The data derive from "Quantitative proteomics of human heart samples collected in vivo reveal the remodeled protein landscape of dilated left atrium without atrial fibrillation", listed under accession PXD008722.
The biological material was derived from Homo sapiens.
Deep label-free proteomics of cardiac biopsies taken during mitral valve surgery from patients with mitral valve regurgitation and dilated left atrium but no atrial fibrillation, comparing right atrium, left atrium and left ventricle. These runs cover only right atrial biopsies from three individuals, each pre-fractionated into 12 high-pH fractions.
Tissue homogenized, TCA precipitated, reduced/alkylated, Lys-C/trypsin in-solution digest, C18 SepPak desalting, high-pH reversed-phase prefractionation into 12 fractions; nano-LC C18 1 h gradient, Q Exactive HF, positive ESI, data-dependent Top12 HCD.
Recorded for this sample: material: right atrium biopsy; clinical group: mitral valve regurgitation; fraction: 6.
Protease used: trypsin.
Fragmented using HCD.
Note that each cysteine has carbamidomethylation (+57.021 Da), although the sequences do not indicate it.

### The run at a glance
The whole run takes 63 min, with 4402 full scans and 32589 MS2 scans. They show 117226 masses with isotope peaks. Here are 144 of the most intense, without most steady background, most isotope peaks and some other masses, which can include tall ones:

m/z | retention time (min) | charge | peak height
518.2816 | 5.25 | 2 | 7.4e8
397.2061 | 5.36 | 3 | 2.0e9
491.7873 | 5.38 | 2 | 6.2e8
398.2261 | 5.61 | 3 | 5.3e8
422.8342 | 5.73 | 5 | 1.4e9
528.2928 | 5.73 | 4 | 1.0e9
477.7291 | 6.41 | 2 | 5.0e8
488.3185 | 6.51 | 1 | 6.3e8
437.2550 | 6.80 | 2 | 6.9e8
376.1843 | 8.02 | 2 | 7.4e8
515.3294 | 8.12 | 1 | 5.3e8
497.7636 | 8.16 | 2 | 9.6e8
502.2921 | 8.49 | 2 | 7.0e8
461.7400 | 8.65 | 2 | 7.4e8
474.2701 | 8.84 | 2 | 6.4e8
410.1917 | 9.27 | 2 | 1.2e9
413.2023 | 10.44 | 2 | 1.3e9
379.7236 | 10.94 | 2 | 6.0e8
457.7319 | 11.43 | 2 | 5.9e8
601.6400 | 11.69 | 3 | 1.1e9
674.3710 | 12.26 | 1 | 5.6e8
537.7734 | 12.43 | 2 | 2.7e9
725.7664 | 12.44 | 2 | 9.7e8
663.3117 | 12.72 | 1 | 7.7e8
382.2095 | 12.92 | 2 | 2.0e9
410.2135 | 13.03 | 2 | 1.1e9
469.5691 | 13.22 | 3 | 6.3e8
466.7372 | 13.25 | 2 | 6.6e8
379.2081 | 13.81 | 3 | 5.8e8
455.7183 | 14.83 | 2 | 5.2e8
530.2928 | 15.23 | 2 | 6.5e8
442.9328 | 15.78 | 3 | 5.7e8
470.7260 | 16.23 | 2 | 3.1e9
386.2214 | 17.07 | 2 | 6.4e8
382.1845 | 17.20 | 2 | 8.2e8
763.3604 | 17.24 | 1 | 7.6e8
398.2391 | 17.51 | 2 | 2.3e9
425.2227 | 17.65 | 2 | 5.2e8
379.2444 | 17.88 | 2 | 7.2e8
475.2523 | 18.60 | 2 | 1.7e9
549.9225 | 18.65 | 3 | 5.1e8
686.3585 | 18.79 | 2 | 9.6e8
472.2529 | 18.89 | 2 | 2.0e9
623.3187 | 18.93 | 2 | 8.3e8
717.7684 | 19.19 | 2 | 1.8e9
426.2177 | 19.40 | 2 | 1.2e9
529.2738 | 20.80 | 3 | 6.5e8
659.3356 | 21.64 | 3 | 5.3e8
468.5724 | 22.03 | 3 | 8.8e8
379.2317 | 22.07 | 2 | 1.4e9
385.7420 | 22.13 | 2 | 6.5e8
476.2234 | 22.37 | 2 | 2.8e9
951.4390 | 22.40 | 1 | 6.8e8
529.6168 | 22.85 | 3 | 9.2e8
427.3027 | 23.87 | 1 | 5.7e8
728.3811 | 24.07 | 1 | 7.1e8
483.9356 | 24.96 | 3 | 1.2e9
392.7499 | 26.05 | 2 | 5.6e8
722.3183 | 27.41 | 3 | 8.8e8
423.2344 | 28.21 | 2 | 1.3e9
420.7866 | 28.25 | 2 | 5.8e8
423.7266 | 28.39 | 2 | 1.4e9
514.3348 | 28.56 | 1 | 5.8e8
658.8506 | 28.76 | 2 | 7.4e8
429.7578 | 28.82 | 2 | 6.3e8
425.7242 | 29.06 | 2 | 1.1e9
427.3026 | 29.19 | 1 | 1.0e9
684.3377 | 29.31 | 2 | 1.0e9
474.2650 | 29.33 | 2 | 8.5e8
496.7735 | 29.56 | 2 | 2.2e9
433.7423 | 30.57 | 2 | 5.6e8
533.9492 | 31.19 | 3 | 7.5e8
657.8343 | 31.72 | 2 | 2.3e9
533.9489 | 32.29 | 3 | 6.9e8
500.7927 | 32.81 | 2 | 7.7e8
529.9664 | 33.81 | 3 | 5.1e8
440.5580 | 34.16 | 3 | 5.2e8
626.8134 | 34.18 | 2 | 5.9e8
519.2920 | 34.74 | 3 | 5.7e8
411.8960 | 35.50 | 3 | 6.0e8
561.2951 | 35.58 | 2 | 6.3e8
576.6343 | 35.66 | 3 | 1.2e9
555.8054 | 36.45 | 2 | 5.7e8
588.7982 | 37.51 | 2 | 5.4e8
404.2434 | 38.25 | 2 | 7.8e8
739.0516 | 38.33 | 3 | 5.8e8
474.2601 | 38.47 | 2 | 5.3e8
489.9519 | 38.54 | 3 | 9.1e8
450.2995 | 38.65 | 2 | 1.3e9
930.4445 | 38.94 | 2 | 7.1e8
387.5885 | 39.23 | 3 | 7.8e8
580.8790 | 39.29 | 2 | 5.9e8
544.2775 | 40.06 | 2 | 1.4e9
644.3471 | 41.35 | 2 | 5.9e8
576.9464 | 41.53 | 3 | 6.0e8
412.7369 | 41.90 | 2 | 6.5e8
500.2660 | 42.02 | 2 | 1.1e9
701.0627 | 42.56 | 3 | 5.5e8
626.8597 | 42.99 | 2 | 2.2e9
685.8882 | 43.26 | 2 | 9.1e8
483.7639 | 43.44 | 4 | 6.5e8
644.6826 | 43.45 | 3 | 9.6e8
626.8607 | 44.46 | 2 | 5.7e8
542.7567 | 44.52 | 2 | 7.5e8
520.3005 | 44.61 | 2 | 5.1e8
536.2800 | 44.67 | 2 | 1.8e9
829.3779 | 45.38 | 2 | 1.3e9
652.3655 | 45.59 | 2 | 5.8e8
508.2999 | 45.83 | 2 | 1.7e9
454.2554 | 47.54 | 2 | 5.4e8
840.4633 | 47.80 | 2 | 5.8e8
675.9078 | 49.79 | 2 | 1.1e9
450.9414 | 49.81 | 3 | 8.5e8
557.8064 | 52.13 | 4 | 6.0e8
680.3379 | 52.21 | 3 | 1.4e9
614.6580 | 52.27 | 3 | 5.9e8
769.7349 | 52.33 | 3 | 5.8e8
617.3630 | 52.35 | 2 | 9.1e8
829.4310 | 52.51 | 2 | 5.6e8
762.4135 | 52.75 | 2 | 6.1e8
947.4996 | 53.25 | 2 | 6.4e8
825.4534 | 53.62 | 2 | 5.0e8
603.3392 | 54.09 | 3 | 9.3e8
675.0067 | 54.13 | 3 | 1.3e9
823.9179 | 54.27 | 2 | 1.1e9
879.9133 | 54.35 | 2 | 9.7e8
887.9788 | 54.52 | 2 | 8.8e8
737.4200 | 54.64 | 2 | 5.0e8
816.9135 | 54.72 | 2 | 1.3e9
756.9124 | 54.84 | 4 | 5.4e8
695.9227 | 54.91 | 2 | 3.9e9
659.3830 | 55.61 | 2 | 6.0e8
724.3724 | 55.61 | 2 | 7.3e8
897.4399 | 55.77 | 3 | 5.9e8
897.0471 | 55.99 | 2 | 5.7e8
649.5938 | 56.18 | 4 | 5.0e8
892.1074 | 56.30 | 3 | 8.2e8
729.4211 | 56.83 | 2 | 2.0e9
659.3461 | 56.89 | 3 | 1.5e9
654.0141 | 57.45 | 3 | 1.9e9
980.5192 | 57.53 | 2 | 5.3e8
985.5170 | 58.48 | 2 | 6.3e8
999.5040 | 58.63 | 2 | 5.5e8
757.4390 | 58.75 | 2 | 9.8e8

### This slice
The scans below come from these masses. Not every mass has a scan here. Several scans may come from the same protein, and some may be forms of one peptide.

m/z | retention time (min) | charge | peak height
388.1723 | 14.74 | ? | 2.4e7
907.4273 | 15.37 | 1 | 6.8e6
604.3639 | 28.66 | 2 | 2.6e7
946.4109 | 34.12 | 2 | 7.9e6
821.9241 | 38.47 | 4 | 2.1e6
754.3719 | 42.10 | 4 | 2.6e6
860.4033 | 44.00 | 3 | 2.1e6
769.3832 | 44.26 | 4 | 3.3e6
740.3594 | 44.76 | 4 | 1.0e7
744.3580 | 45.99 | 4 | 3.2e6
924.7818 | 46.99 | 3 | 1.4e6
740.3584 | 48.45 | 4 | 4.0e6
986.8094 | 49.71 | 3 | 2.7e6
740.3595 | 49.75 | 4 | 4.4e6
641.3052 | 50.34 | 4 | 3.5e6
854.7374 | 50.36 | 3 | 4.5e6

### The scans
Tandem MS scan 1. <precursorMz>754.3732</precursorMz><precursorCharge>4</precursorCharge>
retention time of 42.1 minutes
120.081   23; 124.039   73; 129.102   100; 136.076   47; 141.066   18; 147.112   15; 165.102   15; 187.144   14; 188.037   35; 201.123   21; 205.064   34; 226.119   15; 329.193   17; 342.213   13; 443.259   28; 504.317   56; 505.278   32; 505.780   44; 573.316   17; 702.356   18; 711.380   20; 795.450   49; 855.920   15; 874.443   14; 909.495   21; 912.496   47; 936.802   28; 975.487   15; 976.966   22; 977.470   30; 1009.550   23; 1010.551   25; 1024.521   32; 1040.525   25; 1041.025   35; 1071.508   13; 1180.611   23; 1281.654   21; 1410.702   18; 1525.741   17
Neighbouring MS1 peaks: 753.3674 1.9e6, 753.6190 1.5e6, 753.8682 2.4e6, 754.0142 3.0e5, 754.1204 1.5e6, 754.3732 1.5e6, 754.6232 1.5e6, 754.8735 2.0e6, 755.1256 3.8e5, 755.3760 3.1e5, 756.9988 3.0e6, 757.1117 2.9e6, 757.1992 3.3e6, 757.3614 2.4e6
Assigned peaks: 147.11 y1+, 504.32 y4+, 795.45 y7+, 909.50 y8+, 1024.52 y9+, 1180.61 y11+, 1281.65 y12+, 1410.70 y13+, 342.21 b3+, 443.26 b4+, 711.38 b7+, 874.44 b8+, 975.49 b9+, 129.10 y1-H2O+, 226.12 b2-NH3+, 120.08 imm F, 136.08 imm Y
Best candidate: NKVTPNGYTLDQCIQ[+0.9840]TGVDNPGHPFIK 85% / NKVTPNGYTLDQ[+0.9840]CIQTGVDNPGHPFIK 15%
The doubt is over which residue is modified.
From: Creatine kinase S-type, mitochondrial (CKMT2, P17540)

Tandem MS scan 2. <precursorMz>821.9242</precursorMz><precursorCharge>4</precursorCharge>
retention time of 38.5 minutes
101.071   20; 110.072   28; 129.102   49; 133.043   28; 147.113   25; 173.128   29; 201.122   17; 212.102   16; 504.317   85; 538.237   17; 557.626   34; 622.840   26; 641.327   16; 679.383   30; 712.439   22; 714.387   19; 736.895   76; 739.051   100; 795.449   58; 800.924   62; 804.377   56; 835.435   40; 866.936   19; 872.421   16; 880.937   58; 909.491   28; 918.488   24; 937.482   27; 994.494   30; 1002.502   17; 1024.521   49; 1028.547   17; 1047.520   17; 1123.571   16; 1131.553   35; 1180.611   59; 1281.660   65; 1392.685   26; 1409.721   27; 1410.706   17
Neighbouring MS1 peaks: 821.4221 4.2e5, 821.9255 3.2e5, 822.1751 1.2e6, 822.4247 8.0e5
Assigned peaks: 147.11 y1+, 504.32 y4+, 795.45 y7+, 909.49 y8+, 1024.52 y9+, 1180.61 y11+, 1281.66 y12+, 641.33 y12++, 1409.72 y13+, 712.44 b6+, 622.84 b11++, 679.38 b12++, 736.90 b13++, 800.92 b14++, 880.94 b15++, 937.48 b16++, 129.10 y1-H2O+, 1392.69 y13-NH3+, 872.42 b15-NH3++, 173.13 int VT-CO, 201.12 int VT, 212.10 int PN, 101.07 imm Q, 110.07 imm H, 133.04 imm C(cam)
Best candidate: LRNKVTPNGYTLDQCIQTGVDNPGHPFIK as its M+2 isotope 99%
From: Creatine kinase S-type, mitochondrial (CKMT2, P17540)

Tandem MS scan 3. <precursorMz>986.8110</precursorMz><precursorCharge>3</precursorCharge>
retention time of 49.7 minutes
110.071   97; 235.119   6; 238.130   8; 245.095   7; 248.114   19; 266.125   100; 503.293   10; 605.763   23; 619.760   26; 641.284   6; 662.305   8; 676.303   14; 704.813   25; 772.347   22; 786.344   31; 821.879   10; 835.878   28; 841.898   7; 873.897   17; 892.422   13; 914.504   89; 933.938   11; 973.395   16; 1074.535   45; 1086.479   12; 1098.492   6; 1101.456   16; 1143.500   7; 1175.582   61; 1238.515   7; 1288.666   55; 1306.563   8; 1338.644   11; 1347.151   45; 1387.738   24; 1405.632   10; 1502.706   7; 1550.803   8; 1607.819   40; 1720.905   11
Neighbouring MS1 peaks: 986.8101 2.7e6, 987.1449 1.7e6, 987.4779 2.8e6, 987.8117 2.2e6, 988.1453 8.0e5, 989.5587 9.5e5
Assigned peaks: 503.29 y5+, 914.50 y9+, 1074.54 y10+, 1175.58 y11+, 1288.67 y12+, 1387.74 y13+, 1550.80 y14+, 1607.82 y15+, 1720.91 y16+, 1347.15 y23++, 266.13 b3+, 641.28 b6+, 973.40 b8+, 1101.46 b9+, 1238.52 b10+, 619.76 b10++, 676.30 b11++, 704.81 b12++, 786.34 b13++, 835.88 b14++, 892.42 b15++, 1338.64 y23-NH3++, 248.11 b3-H2O+, 933.94 b16-H2O++, 238.13 a3+, 235.12 int HP, 110.07 imm H
Best candidate: AGHPFMW[+31.9898]NQHLGYVLTCPSNLGTGLR 85%
From: Creatine kinase M-type (CKM, P06732)

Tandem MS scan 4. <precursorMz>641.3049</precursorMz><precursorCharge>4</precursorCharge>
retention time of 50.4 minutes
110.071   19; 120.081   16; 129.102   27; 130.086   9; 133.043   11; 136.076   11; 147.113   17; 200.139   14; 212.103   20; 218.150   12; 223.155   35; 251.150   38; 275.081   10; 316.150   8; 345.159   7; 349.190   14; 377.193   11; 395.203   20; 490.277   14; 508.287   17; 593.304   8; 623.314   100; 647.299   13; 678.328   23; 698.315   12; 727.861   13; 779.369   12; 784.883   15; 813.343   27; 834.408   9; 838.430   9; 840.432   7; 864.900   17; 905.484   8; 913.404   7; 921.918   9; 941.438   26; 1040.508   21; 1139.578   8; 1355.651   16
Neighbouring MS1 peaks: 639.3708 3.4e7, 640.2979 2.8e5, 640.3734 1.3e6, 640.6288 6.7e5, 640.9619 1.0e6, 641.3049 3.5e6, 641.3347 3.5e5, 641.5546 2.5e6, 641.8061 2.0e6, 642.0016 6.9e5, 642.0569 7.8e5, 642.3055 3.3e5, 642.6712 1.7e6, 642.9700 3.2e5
Assigned peaks: 147.11 y1+, 218.15 y2+, 349.19 y3+, 698.32 y6+, 813.34 y7+, 941.44 y8+, 1040.51 y9+, 1139.58 y10+, 1355.65 y12+, 678.33 y12++, 727.86 y13++, 784.88 y14++, 864.90 y15++, 921.92 y16++, 647.30 y17+++, 251.15 b2+, 395.20 b4+, 508.29 b5+, 623.31 b6+, 834.41 b8+, 129.10 y1-H2O+, 130.09 y1-NH3+, 200.14 y2-H2O+, 913.40 y16-NH3++, 377.19 b4-H2O+, 490.28 b5-H2O+, 223.16 a2+, 212.10 int PN, 275.08 int NC, 316.15 int SID, 110.07 imm H, 133.04 imm C(cam), 136.08 imm Y
Best candidate: HIGSIDPNCNVSEVVKDAYDMAK 99%
From: [Pyruvate dehydrogenase (acetyl-transferring)] kinase isozyme 2, mitochondrial (PDK2, Q15119)

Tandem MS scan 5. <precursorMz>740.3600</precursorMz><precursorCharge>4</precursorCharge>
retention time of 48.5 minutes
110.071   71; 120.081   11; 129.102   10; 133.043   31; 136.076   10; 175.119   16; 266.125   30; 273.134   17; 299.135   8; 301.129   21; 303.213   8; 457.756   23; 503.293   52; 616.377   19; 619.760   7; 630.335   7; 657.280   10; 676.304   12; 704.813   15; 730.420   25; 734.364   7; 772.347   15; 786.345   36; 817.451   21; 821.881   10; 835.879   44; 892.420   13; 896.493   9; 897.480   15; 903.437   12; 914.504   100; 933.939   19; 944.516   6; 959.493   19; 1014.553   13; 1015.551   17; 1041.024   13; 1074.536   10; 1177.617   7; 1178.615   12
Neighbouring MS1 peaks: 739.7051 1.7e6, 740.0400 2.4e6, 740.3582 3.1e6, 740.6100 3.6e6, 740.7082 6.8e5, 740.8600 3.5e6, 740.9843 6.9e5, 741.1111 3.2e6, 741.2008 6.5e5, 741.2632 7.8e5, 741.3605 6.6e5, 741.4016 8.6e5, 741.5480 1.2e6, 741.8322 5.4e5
The same neutral mass as scan 3, in a different charge state. A modification may sit on another residue here, which would move the fragments between the two sites. The peaks in common include that scan's b11++, b12++, b13++, b14++, b15++, y5+, y9+ and y10+.
Assigned peaks: 175.12 y1+, 503.29 y5+, 616.38 y6+, 730.42 y7+, 817.45 y8+, 914.50 y9+, 457.76 y9++, 1074.54 y10+, 266.13 b3+, 657.28 b6+, 619.76 b10++, 676.30 b11++, 704.81 b12++, 786.35 b13++, 835.88 b14++, 892.42 b15++, 896.49 y9-H2O+, 897.48 y9-NH3+, 933.94 b16-H2O++, 299.14 int PSN, 110.07 imm H, 120.08 imm F, 133.04 imm C(cam), 136.08 imm Y
Best candidate: AGHPFM[+15.9949]W[+15.9949]NQHLGYVLTCPSNLGTGLR 65%
From: Creatine kinase M-type (CKM, P06732), if the peptide is right

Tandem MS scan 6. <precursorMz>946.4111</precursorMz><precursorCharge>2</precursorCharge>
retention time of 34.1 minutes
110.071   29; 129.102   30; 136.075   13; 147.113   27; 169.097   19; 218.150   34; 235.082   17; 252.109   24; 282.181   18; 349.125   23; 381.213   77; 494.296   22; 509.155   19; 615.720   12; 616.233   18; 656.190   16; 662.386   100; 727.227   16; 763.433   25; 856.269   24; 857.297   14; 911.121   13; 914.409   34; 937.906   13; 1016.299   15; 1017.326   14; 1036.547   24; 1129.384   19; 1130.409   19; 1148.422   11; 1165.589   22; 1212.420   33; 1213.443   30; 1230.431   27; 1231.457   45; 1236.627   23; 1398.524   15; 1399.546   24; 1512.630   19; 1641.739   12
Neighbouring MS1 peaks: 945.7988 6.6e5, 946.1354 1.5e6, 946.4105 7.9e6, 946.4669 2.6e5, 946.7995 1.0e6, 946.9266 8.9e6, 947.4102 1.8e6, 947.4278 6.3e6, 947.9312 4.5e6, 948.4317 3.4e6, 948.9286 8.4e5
Assigned peaks: 147.11 y1+, 218.15 y2+, 381.21 y3+, 494.30 y4+, 662.39 y6+, 763.43 y7+, 1036.55 y9+, 1165.59 y10+, 1236.63 y11+, 252.11 b2+, 349.13 b3+, 509.16 b4+, 656.19 b5+, 727.23 b6+, 856.27 b7+, 1016.30 b8+, 1129.38 b9+, 1230.43 b10+, 615.72 b10++, 1398.52 b12+, 129.10 y1-H2O+, 235.08 b2-NH3+, 1212.42 b10-H2O+, 914.41 precursor-CH4SO++, 169.10 int PA, 282.18 int PAI, 110.07 imm H, 136.08 imm Y
Best candidate: HNN[-17.0265]CM[+15.9949]AECLTPAIYAK 65% / HN[-17.0265]NCM[+15.9949]AECLTPAIYAK 5%
The doubt is over which residue is modified.
From: Creatine kinase S-type, mitochondrial (CKMT2, P17540), if the peptide is right

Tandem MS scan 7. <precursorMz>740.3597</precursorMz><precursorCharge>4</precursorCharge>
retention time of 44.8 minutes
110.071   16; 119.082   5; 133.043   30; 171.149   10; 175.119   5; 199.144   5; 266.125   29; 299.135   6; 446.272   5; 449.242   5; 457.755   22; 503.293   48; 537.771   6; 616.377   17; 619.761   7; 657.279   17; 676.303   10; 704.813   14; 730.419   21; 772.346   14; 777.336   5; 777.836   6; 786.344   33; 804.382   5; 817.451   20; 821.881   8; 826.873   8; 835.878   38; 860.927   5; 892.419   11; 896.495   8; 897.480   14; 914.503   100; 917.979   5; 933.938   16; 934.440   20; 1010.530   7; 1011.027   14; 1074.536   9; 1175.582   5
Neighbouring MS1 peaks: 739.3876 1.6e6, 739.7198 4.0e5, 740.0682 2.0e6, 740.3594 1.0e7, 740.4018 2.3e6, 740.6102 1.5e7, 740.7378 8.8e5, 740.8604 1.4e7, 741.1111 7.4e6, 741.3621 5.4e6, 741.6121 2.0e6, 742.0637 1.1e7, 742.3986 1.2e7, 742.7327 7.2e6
The same neutral mass as scan 3, in a different charge state, but 5 min earlier. A modification may sit on another residue here, which would move the fragments between the two sites. Recurring here: that scan's b12++, b13++, b14++, b15++, y5+, y9+, y10+ and y11+.
Assigned peaks: 175.12 y1+, 446.27 y4+, 503.29 y5+, 616.38 y6+, 730.42 y7+, 817.45 y8+, 914.50 y9+, 457.76 y9++, 1074.54 y10+, 537.77 y10++, 1175.58 y11+, 266.13 b3+, 657.28 b6+, 619.76 b10++, 676.30 b11++, 704.81 b12++, 786.34 b13++, 835.88 b14++, 892.42 b15++, 896.50 y9-H2O+, 897.48 y9-NH3+, 449.24 y9-NH3++, 777.34 b13-H2O++, 777.84 b13-NH3++, 826.87 b14-H2O++, 933.94 b16-H2O++, 934.44 b16-NH3++, 299.14 int PSN, 110.07 imm H, 133.04 imm C(cam)
Best candidate: AGHPFM[+15.9949]W[+15.9949]NQHLGYVLTCPSNLGTGLR 65%
From: Creatine kinase M-type (CKM, P06732), if the peptide is right

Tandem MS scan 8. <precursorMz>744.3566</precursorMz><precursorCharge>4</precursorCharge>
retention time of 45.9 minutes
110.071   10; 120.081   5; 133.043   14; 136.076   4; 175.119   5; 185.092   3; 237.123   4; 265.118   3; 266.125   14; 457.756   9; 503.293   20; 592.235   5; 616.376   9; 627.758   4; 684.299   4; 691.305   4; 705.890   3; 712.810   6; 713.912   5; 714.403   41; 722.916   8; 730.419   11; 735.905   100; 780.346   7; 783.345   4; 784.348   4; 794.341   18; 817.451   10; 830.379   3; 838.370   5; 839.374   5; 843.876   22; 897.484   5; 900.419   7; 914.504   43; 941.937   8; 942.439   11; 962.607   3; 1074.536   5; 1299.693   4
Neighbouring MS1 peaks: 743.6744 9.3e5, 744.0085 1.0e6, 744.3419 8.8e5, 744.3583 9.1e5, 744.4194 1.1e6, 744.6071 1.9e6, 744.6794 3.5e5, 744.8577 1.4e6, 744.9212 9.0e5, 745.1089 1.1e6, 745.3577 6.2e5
Compared with scan 3, this peptide measures about 15.99 Da heavier. The peaks in common include that scan's b3+, y5+, y9+ and y10+. Moved by the same mass, divided by the ion's charge: scan 3's b10++ to 627.76, b11++ to 684.30, b12++ to 712.81, b13++ to 794.34, b14++ to 843.88.
Assigned peaks: 175.12 y1+, 503.29 y5+, 616.38 y6+, 730.42 y7+, 817.45 y8+, 914.50 y9+, 457.76 y9++, 1074.54 y10+, 266.13 b3+, 627.76 b10++, 684.30 b11++, 712.81 b12++, 794.34 b13++, 843.88 b14++, 900.42 b15++, 897.48 y9-NH3+, 941.94 b16-H2O++, 185.09 int PS, 110.07 imm H, 120.08 imm F, 133.04 imm C(cam), 136.08 imm Y, 942.44 b16-H2O++ 13C
Best candidate: AGHPFM[+15.9949]W[+31.9898]NQHLGYVLTCPSNLGTGLR 75%
From: Creatine kinase M-type (CKM, P06732), if the peptide is right

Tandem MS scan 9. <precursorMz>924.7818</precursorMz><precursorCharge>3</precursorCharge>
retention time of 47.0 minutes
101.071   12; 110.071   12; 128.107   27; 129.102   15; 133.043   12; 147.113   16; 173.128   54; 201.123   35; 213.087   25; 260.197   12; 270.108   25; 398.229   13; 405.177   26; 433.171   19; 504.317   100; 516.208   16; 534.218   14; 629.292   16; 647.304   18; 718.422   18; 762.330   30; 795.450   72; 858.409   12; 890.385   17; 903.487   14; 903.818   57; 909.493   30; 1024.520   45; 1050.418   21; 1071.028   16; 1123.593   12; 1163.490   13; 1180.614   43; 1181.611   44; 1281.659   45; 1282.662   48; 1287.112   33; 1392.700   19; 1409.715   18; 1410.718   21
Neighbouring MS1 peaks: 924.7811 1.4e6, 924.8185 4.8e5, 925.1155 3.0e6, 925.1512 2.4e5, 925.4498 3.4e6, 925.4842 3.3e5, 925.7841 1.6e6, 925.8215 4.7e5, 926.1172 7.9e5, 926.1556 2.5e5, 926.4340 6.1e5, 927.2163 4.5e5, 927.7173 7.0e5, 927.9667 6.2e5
Relative to scan 1, the neutral mass is about 242.14 Da lighter. Recurring here: that scan's y1+, y4+, y7+, y8+, y9+, y11+ and y12+. Shifted by that mass: that scan's b4+ to 201.12 (b2+ here).
Assigned peaks: 147.11 y1+, 260.20 y2+, 504.32 y4+, 795.45 y7+, 398.23 y7++, 909.49 y8+, 1024.52 y9+, 1123.59 y10+, 1180.61 y11+, 1281.66 y12+, 1409.72 y13+, 201.12 b2+, 129.10 y1-H2O+, 1392.70 y13-NH3+, 173.13 a2+, 213.09 int PN[+0.9840], 270.11 int PN[+0.9840]G, 433.17 int PN[+0.9840]GY, 534.22 int PN[+0.9840]GYT, 647.30 int PN[+0.9840]GYTL, 101.07 imm Q, 110.07 imm H, 133.04 imm C(cam), 1181.61 y11+ 13C, 1282.66 y12+ 13C, 1410.72 y13+ 13C
Best candidate: VTPN[+0.9840]GYTLDQCIQTGVDNPGHPFIK 55% / VTPNGYTLDQ[+0.9840]CIQTGVDNPGHPFIK 30%
The doubt is over which residue is modified.
From: Creatine kinase S-type, mitochondrial (CKMT2, P17540)

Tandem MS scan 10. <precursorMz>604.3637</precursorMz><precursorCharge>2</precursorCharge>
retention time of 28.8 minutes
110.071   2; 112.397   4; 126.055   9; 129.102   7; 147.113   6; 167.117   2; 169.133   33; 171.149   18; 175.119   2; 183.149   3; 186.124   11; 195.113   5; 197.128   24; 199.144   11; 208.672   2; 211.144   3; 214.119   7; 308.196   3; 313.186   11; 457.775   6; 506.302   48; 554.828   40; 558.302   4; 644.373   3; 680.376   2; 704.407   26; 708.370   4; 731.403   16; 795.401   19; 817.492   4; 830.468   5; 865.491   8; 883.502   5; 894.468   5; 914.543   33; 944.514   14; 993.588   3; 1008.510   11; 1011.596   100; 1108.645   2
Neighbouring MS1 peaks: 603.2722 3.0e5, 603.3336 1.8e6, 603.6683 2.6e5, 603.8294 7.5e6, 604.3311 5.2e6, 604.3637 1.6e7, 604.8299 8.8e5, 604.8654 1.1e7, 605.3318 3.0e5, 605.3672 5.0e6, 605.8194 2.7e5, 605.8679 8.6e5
Assigned peaks: 147.11 y1+, 704.41 y6+, 817.49 y7+, 914.54 y8+, 457.78 y8++, 1011.60 y9+, 506.30 y9++, 1108.65 y10+, 554.83 y10++, 197.13 b2+, 129.10 y1-H2O+, 169.13 a2+, 167.12 int PP-CO, 183.15 int PL-CO, 186.12 int GK, 195.11 int PP, 211.14 int PL, 308.20 int PPL, 558.30 int PQFGK, 680.38 int PPLPQF
Best candidate: VPPPLPQFGKK 99%
From: Creatine kinase S-type, mitochondrial (CKMT2, P17540)
Probable co-eluting peptide: VVNVSSIM[+15.9949]SVR [z=2] - 175.12 y1+, 199.14 b2+, 313.19 b3+, 708.37 y6+, 795.40 y7+, 894.47 y8+, 1008.51 y9+

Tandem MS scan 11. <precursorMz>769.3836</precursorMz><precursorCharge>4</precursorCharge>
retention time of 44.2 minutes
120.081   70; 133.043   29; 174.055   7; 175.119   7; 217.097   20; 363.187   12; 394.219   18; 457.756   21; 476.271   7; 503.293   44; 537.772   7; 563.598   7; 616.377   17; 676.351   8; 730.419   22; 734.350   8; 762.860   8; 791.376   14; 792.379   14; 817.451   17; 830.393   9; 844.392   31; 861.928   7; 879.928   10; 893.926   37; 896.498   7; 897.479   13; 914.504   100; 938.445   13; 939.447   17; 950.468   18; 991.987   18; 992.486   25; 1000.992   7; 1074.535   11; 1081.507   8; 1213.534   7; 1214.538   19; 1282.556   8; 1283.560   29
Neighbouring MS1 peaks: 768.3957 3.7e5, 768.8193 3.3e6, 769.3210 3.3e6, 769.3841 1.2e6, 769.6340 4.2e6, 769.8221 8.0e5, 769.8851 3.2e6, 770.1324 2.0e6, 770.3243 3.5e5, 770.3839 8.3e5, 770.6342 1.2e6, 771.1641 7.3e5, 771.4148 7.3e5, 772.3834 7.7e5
Compared with scan 3, the neutral mass is about 116.09 Da heavier. The peaks in common include that scan's y5+, y9+ and y10+. Moved by the same mass, divided by the ion's charge: that scan's b11++ to 734.35 (b12++ here), b12++ to 762.86 (b13++ here), b13++ to 844.39 (b14++ here), b14++ to 893.93 (b15++ here), b15++ to 950.47 (b16++ here).
Assigned peaks: 175.12 y1+, 503.29 y5+, 616.38 y6+, 730.42 y7+, 817.45 y8+, 914.50 y9+, 457.76 y9++, 1074.54 y10+, 537.77 y10++, 394.22 b4+, 734.35 b12++, 762.86 b13++, 844.39 b14++, 893.93 b15++, 950.47 b16++, 1000.99 b17++, 896.50 y9-H2O+, 897.48 y9-NH3+, 120.08 b3-H2O++, 991.99 b17-H2O++, 992.49 b17-NH3++, 133.04 imm C(cam)
Best candidate: KAGHPFM[+15.9949]W[+3.9949]NQHLGYVLTCPSNLGTGLR 75%
From: Creatine kinase M-type (CKM, P06732), if the peptide is right

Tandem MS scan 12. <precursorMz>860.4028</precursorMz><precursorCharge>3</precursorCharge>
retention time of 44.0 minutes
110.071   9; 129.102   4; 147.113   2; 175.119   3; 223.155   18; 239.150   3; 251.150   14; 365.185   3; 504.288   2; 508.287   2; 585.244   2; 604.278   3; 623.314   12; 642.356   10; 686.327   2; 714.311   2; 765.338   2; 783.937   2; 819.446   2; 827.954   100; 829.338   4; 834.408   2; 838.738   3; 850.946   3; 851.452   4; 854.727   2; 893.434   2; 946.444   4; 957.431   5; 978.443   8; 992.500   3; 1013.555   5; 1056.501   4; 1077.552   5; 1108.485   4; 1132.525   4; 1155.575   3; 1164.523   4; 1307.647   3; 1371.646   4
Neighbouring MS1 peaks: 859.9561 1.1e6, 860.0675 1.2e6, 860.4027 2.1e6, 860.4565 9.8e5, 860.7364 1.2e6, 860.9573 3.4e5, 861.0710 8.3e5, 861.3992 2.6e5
Assigned peaks: 147.11 y1+, 365.19 y3+, 714.31 y6+, 829.34 y7+, 957.43 y8+, 1056.50 y9+, 1155.58 y10+, 1371.65 y12+, 686.33 y12++, 978.44 y17++, 1164.52 y21++, 251.15 b2+, 508.29 b5+, 623.31 b6+, 834.41 b8+, 1108.49 b10+, 604.28 b11++, 129.10 y1-H2O+, 765.34 y7-CH4SO+, 893.43 y8-CH4SO+, 992.50 y9-CH4SO+, 1307.65 y12-CH4SO+, 946.44 y17-CH4SO++, 1132.53 y21-CH4SO++, 223.16 a2+, 838.74 precursor-CH4SO+++, 585.24 int PNCNV, 110.07 imm H
Best candidate: HIGSIDPNCNVSEVVKDAYDM[+15.9949]AK as its M+1 isotope 99%
From: [Pyruvate dehydrogenase (acetyl-transferring)] kinase isozyme 2, mitochondrial (PDK2, Q15119)

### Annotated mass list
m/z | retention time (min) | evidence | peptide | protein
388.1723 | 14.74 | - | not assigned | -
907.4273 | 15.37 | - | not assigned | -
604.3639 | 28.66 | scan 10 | VPPPLPQFGKK | CKMT2
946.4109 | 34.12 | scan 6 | HNN[-17.0265]CM[+15.9949]AECLTPAIYAK (uncertain) | CKMT2, if the peptide is right
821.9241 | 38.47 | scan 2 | LRNKVTPNGYTLDQCIQTGVDNPGHPFIK as its M+2 isotope | CKMT2
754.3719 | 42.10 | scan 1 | NKVTPNGYTLDQCIQ[+0.9840]TGVDNPGHPFIK (site uncertain) | CKMT2
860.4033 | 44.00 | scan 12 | HIGSIDPNCNVSEVVKDAYDM[+15.9949]AK as its M+1 isotope | PDK2
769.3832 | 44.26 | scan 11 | KAGHPFM[+15.9949]W[+3.9949]NQHLGYVLTCPSNLGTGLR (uncertain) | CKM, if the peptide is right
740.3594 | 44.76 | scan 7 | AGHPFM[+15.9949]W[+15.9949]NQHLGYVLTCPSNLGTGLR (uncertain) | CKM, if the peptide is right
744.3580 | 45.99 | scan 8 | AGHPFM[+15.9949]W[+31.9898]NQHLGYVLTCPSNLGTGLR (uncertain) | CKM, if the peptide is right
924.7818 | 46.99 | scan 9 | VTPN[+0.9840]GYTLDQCIQTGVDNPGHPFIK (site uncertain) | CKMT2
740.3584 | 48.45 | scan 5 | AGHPFM[+15.9949]W[+15.9949]NQHLGYVLTCPSNLGTGLR (uncertain) | CKM, if the peptide is right
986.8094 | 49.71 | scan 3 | AGHPFMW[+31.9898]NQHLGYVLTCPSNLGTGLR | CKM
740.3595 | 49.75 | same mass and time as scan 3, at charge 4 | AGHPFMW[+31.9898]NQHLGYVLTCPSNLGTGLR | CKM
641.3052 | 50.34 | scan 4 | HIGSIDPNCNVSEVVKDAYDMAK | PDK2
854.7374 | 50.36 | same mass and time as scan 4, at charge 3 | HIGSIDPNCNVSEVVKDAYDMAK | PDK2

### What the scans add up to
- Scans 1, 2, 9 and 10: 4 peptides of Creatine kinase S-type, mitochondrial (CKMT2, P17540). These scans cover residues 76-104 and 409-419 of its 419 residues. Scan 6 may belong here too.